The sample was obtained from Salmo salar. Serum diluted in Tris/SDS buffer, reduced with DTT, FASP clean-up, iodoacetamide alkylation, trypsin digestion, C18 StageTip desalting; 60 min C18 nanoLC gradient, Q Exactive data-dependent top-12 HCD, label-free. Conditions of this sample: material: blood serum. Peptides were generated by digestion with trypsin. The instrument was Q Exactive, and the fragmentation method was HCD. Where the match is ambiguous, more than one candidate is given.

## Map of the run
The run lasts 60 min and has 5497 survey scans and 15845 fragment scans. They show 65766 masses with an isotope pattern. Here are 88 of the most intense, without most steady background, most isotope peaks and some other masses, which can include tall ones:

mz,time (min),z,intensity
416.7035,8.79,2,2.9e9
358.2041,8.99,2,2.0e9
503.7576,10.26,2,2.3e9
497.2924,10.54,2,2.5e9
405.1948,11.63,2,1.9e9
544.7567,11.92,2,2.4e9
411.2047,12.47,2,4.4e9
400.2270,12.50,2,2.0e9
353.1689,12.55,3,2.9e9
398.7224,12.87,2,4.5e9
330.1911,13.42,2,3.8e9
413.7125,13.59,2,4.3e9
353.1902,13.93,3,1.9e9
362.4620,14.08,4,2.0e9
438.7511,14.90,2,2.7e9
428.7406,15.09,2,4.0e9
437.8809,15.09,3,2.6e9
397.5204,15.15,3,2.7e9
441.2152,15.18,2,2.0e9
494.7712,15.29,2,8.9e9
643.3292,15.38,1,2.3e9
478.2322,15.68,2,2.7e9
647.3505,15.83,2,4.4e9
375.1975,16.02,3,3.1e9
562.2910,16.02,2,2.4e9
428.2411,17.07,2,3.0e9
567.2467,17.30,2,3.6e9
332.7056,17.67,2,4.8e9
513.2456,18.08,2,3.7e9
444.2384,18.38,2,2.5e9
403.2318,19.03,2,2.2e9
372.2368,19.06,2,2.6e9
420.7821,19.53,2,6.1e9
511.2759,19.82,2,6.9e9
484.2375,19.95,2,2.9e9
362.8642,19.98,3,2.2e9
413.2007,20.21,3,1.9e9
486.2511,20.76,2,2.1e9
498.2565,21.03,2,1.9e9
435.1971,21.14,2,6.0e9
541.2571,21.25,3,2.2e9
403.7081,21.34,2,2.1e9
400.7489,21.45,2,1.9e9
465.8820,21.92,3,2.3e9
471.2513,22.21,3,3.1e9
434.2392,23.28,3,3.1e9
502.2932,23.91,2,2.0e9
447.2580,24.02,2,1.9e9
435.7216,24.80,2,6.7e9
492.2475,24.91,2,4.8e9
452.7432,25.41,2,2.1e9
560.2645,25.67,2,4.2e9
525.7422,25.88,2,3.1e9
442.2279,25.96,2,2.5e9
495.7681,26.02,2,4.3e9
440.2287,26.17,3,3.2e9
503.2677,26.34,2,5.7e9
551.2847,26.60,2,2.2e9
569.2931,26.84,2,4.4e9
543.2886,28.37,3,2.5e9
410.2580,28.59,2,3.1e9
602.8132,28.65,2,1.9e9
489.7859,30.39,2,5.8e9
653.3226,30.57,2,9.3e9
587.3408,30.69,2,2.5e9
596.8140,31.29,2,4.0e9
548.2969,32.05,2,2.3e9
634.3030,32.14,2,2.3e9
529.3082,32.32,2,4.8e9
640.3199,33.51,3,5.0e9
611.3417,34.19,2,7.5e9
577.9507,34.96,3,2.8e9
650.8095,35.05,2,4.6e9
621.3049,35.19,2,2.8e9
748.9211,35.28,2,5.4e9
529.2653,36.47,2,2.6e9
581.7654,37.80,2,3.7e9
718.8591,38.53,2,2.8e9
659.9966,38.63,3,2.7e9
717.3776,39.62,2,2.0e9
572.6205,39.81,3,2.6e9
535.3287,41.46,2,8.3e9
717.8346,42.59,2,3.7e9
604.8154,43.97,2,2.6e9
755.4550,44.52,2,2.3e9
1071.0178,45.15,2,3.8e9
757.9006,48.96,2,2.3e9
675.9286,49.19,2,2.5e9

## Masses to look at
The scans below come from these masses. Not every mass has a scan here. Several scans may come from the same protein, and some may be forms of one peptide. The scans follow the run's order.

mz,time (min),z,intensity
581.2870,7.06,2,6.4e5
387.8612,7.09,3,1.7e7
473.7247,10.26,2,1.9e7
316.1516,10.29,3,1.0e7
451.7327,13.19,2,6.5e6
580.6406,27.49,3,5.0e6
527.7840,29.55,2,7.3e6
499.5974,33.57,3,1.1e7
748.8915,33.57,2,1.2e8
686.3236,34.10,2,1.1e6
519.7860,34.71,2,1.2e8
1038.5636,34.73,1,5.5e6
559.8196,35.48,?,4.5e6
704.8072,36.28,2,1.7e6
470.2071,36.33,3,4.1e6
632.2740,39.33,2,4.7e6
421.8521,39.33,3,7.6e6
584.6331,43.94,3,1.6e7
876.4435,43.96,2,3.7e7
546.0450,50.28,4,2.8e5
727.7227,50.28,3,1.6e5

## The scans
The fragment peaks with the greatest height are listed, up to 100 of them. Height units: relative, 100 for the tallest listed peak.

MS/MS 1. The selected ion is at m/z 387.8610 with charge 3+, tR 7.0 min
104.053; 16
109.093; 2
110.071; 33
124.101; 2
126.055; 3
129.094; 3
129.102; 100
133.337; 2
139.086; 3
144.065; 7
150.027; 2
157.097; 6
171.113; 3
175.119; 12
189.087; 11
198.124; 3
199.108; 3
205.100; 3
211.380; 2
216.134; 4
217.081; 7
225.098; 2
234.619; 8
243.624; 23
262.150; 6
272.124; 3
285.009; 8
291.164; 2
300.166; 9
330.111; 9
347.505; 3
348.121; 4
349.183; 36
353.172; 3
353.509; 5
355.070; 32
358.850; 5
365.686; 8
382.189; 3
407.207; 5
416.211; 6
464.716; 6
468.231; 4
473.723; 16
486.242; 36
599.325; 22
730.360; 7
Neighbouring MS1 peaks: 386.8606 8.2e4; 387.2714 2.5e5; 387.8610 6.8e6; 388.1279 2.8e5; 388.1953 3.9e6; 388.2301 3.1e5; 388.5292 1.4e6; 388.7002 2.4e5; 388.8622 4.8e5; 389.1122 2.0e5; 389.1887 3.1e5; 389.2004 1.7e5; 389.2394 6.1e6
Potential peptides:
- SKDTMLHSSR | near certain, 98%
From: Complement C5 isoform X1 (c5, A0A1S3PRG9)
Peak annotations: 175.119: y1; 262.150: y2; 349.183: y3; 486.242: y4; 243.624: y4 2+; 599.325: y5; 300.166: y5 2+; 730.360: y6; 365.686: y6 2+; 416.211: y7 2+; 473.723: y8 2+; 358.850: y9 3+; 216.134: b2; 468.231: y4-H2O; 234.619: y4-H2O 2+; 291.164: y5-H2O 2+; 464.716: y8-H2O 2+; 198.124: b2-H2O; 199.108: b2-NH3; 382.189: parent-NH3 3+; 189.087: int DT-CO; 217.081: int DT; 225.098: int HS; 330.111: int DTM-H2O; 348.121: int DTM; 104.053: M immonium; 110.071: H immonium

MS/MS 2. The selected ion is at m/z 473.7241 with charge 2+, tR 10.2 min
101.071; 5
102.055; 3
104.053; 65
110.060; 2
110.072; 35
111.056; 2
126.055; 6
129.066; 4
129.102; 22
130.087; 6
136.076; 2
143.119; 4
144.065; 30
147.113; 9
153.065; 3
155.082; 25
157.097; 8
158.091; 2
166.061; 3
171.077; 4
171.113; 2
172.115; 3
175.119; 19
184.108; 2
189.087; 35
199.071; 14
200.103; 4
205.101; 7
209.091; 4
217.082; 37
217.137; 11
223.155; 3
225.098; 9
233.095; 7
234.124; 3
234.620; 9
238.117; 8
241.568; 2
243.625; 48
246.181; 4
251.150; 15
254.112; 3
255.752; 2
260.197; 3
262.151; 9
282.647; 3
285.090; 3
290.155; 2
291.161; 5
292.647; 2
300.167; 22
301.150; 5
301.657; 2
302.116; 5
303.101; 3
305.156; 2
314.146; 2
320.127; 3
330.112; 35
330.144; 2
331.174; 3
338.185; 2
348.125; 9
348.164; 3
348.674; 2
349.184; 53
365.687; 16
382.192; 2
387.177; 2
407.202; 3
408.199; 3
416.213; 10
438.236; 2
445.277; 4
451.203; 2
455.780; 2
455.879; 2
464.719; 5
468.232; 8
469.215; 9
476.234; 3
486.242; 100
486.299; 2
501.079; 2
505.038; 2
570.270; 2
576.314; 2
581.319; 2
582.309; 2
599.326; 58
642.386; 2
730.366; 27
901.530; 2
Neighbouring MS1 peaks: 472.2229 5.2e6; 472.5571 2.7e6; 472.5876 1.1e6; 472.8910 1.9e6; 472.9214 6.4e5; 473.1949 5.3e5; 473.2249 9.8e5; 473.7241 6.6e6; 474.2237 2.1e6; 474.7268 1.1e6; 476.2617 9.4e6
Relative to scan 1, the neutral mass is about 215.13 Da lighter. Shared peaks include that scan's y3, y4, y4 2+, y5, y5 2+, y6, y6 2+ and y7 2+.
Potential peptides:
- DTMLHSSR | near certain, 99%
From: Complement C5 isoform X1 (c5, A0A1S3PRG9)
Peak annotations: 175.119: y1; 262.151: y2; 349.184: y3; 486.242: y4; 243.625: y4 2+; 599.326: y5; 300.167: y5 2+; 730.366: y6; 365.687: y6 2+; 416.213: y7 2+; 217.082: b2; 348.125: b3; 158.091: y1-NH3; 331.174: y3-H2O; 468.232: y4-H2O; 469.215: y4-NH3; 234.620: y4-H2O 2+; 581.319: y5-H2O; 291.161: y5-H2O 2+; 407.202: y7-H2O 2+; 199.071: b2-H2O; 330.112: b3-H2O; 189.087: a2; 320.127: a3; 464.719: parent-H2O 2+; 205.101: int TM-CO; 223.155: int LH-CO; 225.098: int HS; 233.095: int TM; 251.150: int LH; 338.185: int LHS; 382.192: int MLH; 104.053: M immonium; 110.072: H immonium

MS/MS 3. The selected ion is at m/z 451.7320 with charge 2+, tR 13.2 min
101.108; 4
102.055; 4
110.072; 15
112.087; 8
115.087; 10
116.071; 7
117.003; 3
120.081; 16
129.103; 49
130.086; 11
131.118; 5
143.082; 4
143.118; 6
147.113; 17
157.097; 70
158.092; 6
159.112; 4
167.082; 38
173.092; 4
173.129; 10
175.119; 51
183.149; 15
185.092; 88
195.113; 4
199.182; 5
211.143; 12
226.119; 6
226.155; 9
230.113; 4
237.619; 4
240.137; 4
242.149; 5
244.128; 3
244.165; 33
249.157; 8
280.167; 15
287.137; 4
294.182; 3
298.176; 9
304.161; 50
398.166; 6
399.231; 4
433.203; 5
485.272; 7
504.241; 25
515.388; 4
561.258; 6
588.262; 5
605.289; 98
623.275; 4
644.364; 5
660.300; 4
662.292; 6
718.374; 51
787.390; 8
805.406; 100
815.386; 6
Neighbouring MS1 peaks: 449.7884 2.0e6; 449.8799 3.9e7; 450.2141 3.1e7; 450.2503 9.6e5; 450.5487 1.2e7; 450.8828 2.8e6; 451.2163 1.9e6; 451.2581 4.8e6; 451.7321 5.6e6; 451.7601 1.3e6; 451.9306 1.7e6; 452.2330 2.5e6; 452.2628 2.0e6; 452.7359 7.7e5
Potential peptides:
- PSITAEER | near certain, 99%
From: Complement C5 isoform X1 (c5, A0A1S3PRG9)
Peak annotations: 175.119: y1; 304.161: y2; 433.203: y3; 504.241: y4; 605.289: y5; 718.374: y6; 805.406: y7; 185.092: b2; 298.176: b3; 158.092: y1-NH3; 287.137: y2-NH3; 588.262: y5-NH3; 787.390: y7-H2O; 167.082: b2-H2O; 280.167: b3-H2O; 157.097: a2; 173.092: int TA; 102.055: E immonium; 112.087: R-NH3 immonium

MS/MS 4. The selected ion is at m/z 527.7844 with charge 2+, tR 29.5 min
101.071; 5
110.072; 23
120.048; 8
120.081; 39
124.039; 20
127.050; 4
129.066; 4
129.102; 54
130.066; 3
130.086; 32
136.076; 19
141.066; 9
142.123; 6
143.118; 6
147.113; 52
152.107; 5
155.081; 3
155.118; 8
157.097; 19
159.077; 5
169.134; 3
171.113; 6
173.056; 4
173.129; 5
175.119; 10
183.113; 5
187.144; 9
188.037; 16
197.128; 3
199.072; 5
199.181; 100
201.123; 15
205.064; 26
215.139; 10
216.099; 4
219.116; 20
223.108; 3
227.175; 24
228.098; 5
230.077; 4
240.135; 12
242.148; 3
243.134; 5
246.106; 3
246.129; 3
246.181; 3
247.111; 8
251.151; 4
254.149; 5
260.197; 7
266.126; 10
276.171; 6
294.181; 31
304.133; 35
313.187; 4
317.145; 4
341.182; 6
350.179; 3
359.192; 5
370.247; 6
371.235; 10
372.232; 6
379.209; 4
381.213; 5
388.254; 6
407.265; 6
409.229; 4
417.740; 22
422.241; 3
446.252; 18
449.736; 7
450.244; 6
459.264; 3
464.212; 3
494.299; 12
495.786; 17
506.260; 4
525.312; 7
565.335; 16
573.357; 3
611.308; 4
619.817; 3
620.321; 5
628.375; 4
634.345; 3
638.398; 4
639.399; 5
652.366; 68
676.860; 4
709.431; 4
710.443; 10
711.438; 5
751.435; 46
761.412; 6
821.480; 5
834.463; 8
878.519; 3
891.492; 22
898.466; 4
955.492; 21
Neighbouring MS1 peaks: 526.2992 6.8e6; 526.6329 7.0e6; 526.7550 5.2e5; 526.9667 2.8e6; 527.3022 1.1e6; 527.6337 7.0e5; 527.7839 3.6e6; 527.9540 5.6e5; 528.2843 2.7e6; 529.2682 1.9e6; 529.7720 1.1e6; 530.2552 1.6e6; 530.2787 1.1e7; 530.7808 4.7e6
Potential peptides:
- VGM[Oxidation]VSASLFK | near certain, 99%
From: Complement C5 isoform X1 (c5, A0A1S3PRG9)
Peak annotations: 147.113: y1; 294.181: y2; 407.265: y3; 494.299: y4; 565.335: y5; 652.366: y6; 751.435: y7; 898.466: y8; 449.736: y8 2+; 955.492: y9; 157.097: b2; 304.133: b3; 130.086: y1-NH3; 276.171: y2-H2O; 417.740: y8-CH4SO 2+; 891.492: y9-CH4SO; 240.135: b3-CH4SO; 129.102: a2; 495.786: parent-CH4SO 2+; 228.098: int SAS-H2O; 246.106: int SAS; 359.192: int SASL; 120.081: F immonium
Another precursor seems to contribute: LILGDNNQALHQLK (3+, m/z 526.30): 227.175: b2; 260.197: y2; 388.254: y3; 525.312: y4; 638.398: y5; 709.431: y6

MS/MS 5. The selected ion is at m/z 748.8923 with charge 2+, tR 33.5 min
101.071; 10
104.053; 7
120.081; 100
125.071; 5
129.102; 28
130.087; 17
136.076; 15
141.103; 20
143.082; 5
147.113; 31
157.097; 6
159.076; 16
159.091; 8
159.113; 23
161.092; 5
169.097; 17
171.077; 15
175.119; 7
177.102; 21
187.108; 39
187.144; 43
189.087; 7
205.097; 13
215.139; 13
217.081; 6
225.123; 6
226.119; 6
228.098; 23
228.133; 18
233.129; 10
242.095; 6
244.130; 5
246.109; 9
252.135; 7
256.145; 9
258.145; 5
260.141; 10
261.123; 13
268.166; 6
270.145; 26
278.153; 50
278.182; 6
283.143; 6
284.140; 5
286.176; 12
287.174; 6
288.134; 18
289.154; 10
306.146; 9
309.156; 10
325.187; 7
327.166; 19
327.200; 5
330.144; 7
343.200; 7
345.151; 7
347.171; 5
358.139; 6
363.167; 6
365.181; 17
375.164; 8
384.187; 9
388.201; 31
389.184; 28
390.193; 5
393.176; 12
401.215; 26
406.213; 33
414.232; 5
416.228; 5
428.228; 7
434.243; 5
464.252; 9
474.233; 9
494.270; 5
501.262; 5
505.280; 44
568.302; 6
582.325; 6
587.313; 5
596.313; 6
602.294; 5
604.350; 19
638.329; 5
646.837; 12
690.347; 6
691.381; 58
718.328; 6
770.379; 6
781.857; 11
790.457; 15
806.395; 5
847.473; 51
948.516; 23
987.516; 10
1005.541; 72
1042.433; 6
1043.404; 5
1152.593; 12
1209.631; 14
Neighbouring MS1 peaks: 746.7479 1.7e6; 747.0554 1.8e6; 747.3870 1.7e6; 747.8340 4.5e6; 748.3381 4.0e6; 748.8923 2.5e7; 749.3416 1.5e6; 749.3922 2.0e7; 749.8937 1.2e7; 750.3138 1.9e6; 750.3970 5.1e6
Potential peptides:
- VSTGFGTGVSVVQMK | near certain, 99%
From: Complement C5 isoform X1 (c5, A0A1S3PRG9)
Peak annotations: 147.113: y1; 278.153: y2; 406.213: y3; 505.280: y4; 604.350: y5; 691.381: y6; 790.457: y7; 847.473: y8; 948.516: y9; 1005.541: y10; 1209.631: y12; 187.108: b2; 129.102: y1-H2O; 130.087: y1-NH3; 260.141: y2-H2O; 388.201: y3-H2O; 389.184: y3-NH3; 494.270: y10-H2O 2+; 596.313: y12-H2O 2+; 646.837: y13-H2O 2+; 690.347: y14-H2O 2+; 169.097: b2-H2O; 270.145: b3-H2O; 327.166: b4-H2O; 474.233: b5-H2O; 159.113: a2; 157.097: int GV; 159.076: int TG; 161.092: int ST-CO; 171.077: int ST-H2O; 177.102: int GF-CO; 189.087: int ST; 205.097: int GF; 226.119: int GVS-H2O; 228.098: int STG-H2O; 228.133: int VQ; 244.130: int GVS; 246.109: int STG; 258.145: int TGV; 268.166: int VSV-H2O; 286.176: int VSV; 288.134: int TGF-H2O; 306.146: int TGF; 327.200: int VVQ; 343.200: int GVSV; 363.167: int TGFG; 393.176: int STGF; 414.232: int SVVQ; 101.071: Q immonium; 104.053: M immonium; 120.081: F immonium

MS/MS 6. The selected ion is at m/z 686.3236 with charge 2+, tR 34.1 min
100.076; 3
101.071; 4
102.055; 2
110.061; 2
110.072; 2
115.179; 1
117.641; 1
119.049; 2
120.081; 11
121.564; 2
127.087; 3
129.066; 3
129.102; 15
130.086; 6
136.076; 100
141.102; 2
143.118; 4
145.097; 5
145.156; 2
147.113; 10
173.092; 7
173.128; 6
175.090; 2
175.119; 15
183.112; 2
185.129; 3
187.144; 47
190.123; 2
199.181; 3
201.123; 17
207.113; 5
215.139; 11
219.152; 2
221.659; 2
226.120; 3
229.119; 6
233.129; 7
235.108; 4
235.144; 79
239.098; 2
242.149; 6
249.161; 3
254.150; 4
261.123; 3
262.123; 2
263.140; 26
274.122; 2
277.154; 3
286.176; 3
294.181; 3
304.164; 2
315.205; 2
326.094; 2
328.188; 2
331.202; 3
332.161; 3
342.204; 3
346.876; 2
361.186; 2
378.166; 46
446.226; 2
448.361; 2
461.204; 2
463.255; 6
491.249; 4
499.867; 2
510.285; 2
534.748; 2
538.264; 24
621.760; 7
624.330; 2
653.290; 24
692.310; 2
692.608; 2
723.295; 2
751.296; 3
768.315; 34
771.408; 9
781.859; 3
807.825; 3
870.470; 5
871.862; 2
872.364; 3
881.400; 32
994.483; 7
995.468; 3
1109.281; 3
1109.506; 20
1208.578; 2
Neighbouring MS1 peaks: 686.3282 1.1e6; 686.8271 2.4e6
Potential peptides:
- YVDILN[Deamidated]DYAER | near certain, 99%
From: Complement C5 isoform X1 (c5, A0A1S3PRG9)
Peak annotations: 175.119: y1; 304.164: y2; 538.264: y4; 653.290: y5; 768.315: y6; 881.400: y7; 994.483: y8; 1109.506: y9; 1208.578: y10; 263.140: b2; 378.166: b3; 491.249: b4; 751.296: y6-NH3; 235.144: a2; 463.255: a4; 201.123: int DI-CO; 207.113: int YA-CO; 229.119: int DI; 235.108: int YA; 328.188: int VDI; 342.204: int DIL; 102.055: E immonium; 136.076: Y immonium

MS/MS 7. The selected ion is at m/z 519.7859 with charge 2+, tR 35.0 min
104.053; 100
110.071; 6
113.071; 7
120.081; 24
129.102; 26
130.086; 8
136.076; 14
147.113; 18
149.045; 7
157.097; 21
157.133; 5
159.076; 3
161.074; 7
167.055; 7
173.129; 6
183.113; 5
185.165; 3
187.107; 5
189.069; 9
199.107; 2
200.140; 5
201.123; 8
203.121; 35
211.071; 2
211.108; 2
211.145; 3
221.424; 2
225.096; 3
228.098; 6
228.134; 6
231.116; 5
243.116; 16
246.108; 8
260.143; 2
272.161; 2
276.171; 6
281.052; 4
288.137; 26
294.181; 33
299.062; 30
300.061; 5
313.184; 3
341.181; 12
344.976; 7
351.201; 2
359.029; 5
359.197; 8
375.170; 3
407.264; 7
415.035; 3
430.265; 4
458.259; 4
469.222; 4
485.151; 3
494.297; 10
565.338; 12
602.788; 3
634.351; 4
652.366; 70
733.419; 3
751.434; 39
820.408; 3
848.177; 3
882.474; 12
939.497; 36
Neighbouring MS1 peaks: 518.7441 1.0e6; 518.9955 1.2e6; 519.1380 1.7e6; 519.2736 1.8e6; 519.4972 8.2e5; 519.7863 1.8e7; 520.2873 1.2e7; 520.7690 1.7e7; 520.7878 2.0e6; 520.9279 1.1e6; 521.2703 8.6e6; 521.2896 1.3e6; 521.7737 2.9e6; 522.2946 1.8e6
Relative to scan 4, the neutral mass is about 16.00 Da lighter. The peaks in common include scan 4's b2, y1, y2, y3, y4, y5, y6 and y7. Shifted by that mass: that scan's b3 to 288.137, y8 to 882.474, y9 to 939.497.
Potential peptides:
- VGMVSASLFK | near certain, 99%
From: Complement C5 isoform X1 (c5, A0A1S3PRG9)
Peak annotations: 147.113: y1; 294.181: y2; 407.264: y3; 494.297: y4; 565.338: y5; 652.366: y6; 751.434: y7; 882.474: y8; 939.497: y9; 157.097: b2; 288.137: b3; 130.086: y1-NH3; 276.171: y2-H2O; 634.351: y6-H2O; 733.419: y7-H2O; 129.102: a2; 260.143: a3; 159.076: int SA; 161.074: int GM-CO; 173.129: int SL-CO; 183.113: int SL-H2O; 187.107: int VS; 189.069: int GM; 201.123: int SL; 203.121: int MV-CO; 228.098: int SAS-H2O; 231.116: int MV; 246.108: int SAS; 272.161: int ASL; 375.170: int GMVS; 104.053: M immonium; 120.081: F immonium

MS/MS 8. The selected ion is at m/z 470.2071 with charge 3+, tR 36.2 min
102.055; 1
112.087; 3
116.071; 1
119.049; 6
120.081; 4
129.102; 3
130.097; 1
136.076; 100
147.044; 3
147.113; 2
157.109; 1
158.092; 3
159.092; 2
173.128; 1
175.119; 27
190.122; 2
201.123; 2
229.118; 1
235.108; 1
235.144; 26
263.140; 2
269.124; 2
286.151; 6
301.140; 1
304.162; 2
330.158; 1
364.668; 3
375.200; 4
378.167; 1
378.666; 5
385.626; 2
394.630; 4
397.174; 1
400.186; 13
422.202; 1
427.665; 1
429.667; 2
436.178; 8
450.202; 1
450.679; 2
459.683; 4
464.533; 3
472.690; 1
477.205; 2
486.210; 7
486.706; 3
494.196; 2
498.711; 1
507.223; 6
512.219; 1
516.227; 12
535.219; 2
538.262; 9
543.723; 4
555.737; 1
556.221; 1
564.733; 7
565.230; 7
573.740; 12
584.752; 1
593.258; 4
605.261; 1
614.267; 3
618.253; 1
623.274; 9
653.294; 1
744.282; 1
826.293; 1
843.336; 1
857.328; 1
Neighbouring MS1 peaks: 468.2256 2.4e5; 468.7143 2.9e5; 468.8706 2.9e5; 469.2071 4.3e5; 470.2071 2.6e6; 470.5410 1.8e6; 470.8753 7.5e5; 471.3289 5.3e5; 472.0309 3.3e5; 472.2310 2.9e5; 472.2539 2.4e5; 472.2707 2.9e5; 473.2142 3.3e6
Compared with scan 6, this peptide measures about 36.97 Da heavier. Shared peaks include that scan's b2, b3, y1, y2 and y4.
Potential peptides:
- YVDILNDYAER with a calcium ion in place of two protons (+37.947 Da) (unlocalised) | very likely, 90%
From: Complement C5 isoform X1 (c5, A0A1S3PRG9)
Peak annotations: 175.119: y1; 304.162: y2; 375.200: y3; 538.262: y4; 459.683: y7 2+; 516.227: y8 2+; 573.740: y9 2+; 623.274: y10 2+; 263.140: b2; 378.167: b3; 157.109: y1-H2O; 158.092: y1-NH3; 286.151: y2-H2O; 394.630: y6-NH3 2+; 450.679: y7-H2O 2+; 507.223: y8-H2O 2+; 564.733: y9-H2O 2+; 565.230: y9-NH3 2+; 614.267: y10-H2O 2+; 235.144: a2; 464.533: parent-NH3 3+; 201.123: int DI-CO; 229.118: int DI; 235.108: int YA; 494.196: int ILND[Cation:Ca]; 102.055: E immonium; 112.087: R-NH3 immonium; 136.076: Y immonium

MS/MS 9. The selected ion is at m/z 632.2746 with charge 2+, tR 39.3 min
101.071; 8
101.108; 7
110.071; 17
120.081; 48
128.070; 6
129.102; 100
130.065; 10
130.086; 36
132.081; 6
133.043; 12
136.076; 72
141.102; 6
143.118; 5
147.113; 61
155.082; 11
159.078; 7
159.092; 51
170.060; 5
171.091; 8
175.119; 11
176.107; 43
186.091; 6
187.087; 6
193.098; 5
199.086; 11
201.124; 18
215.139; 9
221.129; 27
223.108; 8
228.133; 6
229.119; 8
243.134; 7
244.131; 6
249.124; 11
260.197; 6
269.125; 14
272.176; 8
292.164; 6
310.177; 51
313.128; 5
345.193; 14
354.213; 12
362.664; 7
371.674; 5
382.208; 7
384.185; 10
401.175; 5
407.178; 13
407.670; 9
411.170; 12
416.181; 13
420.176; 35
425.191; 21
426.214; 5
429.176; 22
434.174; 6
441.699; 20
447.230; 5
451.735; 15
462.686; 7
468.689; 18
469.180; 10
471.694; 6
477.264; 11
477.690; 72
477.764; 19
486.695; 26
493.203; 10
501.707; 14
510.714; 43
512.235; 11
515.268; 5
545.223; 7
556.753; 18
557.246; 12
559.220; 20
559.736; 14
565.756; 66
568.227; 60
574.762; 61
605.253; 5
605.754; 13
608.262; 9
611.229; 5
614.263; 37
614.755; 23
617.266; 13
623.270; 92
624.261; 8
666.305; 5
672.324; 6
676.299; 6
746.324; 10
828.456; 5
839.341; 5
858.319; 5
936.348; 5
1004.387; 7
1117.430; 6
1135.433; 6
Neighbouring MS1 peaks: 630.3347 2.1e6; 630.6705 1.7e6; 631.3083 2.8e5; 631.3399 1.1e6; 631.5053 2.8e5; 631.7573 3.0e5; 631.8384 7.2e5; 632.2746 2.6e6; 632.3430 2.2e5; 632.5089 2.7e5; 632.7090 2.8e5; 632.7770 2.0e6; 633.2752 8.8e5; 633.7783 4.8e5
Potential peptides:
- DGLESVISDYK and a calcium ion in place of two protons (+37.947 Da), position not fixed by the fragments | very likely, 85%
- something unlisted | long shot, 15%
From: Complement C5 isoform X1 (c5, A0A1S3PRG9)
Peak annotations: 147.113: y1; 310.177: y2; 512.235: y4; 574.762: y10 2+; 839.341: b8; 1117.430: b10; 129.102: y1-H2O; 130.086: y1-NH3; 292.164: y2-H2O; 565.756: y10-H2O 2+; 623.270: parent-H2O 2+; 101.108: K immonium; 136.076: Y immonium

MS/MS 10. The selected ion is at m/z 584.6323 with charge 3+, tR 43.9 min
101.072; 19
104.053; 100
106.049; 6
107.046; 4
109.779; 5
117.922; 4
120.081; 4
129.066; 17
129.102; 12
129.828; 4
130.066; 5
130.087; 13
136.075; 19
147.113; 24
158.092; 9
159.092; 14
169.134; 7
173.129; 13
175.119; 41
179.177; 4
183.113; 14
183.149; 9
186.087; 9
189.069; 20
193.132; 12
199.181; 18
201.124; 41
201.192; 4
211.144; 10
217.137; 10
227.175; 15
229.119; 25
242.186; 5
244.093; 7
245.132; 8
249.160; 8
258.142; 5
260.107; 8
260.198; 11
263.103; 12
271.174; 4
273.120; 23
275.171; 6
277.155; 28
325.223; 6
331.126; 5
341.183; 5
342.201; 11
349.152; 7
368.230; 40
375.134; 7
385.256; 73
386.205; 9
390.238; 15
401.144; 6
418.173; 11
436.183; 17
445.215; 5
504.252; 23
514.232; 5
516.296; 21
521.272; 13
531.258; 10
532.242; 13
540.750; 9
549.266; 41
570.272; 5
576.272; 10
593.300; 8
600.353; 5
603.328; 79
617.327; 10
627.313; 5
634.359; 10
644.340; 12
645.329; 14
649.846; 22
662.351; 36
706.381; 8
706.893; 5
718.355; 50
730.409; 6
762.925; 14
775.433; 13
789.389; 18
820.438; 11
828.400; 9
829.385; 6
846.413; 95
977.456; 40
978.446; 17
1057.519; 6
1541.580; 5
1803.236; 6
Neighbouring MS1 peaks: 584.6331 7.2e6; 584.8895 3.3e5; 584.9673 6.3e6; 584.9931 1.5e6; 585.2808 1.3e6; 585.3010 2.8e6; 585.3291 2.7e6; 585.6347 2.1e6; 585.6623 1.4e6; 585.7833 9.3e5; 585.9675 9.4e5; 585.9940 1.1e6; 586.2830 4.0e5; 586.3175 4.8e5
Potential peptides:
- ISGQYLIMGADSMPIR | near certain, 99%
From: Complement C5 isoform X1 (c5, A0A1S3PRG9)
Peak annotations: 175.119: y1; 385.256: y3; 193.132: y3 2+; 516.296: y4; 603.328: y5; 718.355: y6; 789.389: y7; 846.413: y8; 977.456: y9; 201.124: b2; 258.142: b3; 386.205: b4; 549.266: b5; 662.351: b6; 775.433: b7; 158.092: y1-NH3; 271.174: y2-NH3; 368.230: y3-NH3; 828.400: y8-H2O; 829.385: y8-NH3; 183.113: b2-H2O; 531.258: b5-H2O; 532.242: b5-NH3; 644.340: b6-H2O; 645.329: b6-NH3; 173.129: a2; 521.272: a5; 634.359: a6; 129.066: int GA; 183.149: int PI-CO; 186.087: int GQ; 189.069: int MG; 199.181: int LI-CO; 211.144: int PI; 217.137: int IM-CO; 227.175: int LI; 244.093: int GAD; 245.132: int IM; 249.160: int YL-CO; 260.107: int MGA; 273.120: int SGQ; 277.155: int YL; 331.126: int GADS; 349.152: int GQY; 375.134: int MGAD; 390.238: int YLI; 436.183: int SGQY; 101.072: Q immonium; 104.053: M immonium; 136.075: Y immonium

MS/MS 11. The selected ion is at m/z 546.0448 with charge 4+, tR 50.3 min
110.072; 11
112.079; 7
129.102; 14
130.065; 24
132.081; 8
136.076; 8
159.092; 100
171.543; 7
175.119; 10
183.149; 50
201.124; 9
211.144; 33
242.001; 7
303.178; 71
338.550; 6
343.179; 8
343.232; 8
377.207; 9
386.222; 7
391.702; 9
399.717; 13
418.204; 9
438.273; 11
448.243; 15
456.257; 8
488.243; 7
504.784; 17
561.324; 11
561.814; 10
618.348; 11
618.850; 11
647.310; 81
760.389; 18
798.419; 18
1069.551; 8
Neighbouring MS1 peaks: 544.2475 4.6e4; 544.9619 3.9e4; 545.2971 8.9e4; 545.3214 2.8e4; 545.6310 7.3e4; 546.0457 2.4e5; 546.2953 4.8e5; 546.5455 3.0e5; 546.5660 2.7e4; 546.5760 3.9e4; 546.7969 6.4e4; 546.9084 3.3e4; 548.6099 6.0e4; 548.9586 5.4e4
Potential peptides:
- AKHNYALPIINWLTQDQR | near certain, 99%
From: Complement C5 isoform X1 (c5, A0A1S3PRG9)
Peak annotations: 175.119: y1; 303.178: y2; 418.204: y3; 647.310: y5; 760.389: y6; 798.419: b7; 399.717: b7 2+; 448.243: b8 2+; 504.784: b9 2+; 561.324: b10 2+; 618.348: b11 2+; 183.149: int LP-CO; 211.144: int LP; 438.273: int PIIN; 110.072: H immonium; 136.076: Y immonium; 159.092: W immonium; 618.850: b11 2+ iso1

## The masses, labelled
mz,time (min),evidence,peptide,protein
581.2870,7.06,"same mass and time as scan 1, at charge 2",SKDTMLHSSR,Complement C5 isoform X1 (A0A1S3PRG9)
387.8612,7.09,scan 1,SKDTMLHSSR,Complement C5 isoform X1 (A0A1S3PRG9)
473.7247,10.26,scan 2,DTMLHSSR,Complement C5 isoform X1 (A0A1S3PRG9)
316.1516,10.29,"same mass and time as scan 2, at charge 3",DTMLHSSR,Complement C5 isoform X1 (A0A1S3PRG9)
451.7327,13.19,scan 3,PSITAEER,Complement C5 isoform X1 (A0A1S3PRG9)
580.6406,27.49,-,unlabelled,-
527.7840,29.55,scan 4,VGM[Oxidation]VSASLFK,Complement C5 isoform X1 (A0A1S3PRG9)
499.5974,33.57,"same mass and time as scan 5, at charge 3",VSTGFGTGVSVVQMK,Complement C5 isoform X1 (A0A1S3PRG9)
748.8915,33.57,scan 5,VSTGFGTGVSVVQMK,Complement C5 isoform X1 (A0A1S3PRG9)
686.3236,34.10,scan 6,YVDILN[Deamidated]DYAER,Complement C5 isoform X1 (A0A1S3PRG9)
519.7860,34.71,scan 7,VGMVSASLFK,Complement C5 isoform X1 (A0A1S3PRG9)
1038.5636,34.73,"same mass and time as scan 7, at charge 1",VGMVSASLFK,Complement C5 isoform X1 (A0A1S3PRG9)
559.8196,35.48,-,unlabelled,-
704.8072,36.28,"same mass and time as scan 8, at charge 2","YVDILNDYAER plus a calcium ion in place of two protons (+37.947 Da), site not determined",Complement C5 isoform X1 (A0A1S3PRG9)
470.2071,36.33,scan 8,YVDILNDYAER + a calcium ion in place of two protons (+37.947 Da) (site open),Complement C5 isoform X1 (A0A1S3PRG9)
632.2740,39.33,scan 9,"DGLESVISDYK and a calcium ion in place of two protons (+37.947 Da), position not fixed by the fragments",Complement C5 isoform X1 (A0A1S3PRG9)
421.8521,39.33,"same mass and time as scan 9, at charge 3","DGLESVISDYK plus a calcium ion in place of two protons (+37.947 Da), site not determined",Complement C5 isoform X1 (A0A1S3PRG9)
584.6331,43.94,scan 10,ISGQYLIMGADSMPIR,Complement C5 isoform X1 (A0A1S3PRG9)
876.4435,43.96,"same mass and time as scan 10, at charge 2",ISGQYLIMGADSMPIR,Complement C5 isoform X1 (A0A1S3PRG9)
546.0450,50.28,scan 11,AKHNYALPIINWLTQDQR,Complement C5 isoform X1 (A0A1S3PRG9)
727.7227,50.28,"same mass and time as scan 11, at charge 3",AKHNYALPIINWLTQDQR,Complement C5 isoform X1 (A0A1S3PRG9)

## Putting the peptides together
- Scans 1, 2, 3, 4, 5, 6, 7, 8, 9, 10 and 11: 9 peptides of Complement C5 isoform X1 (c5, A0A1S3PRG9). These scans cover residues 1277-1294, 1364-1378, 1406-1415, 1458-1468, 1499-1508, 1556-1563, 1628-1643 and 1676-1686 of its 1692 residues.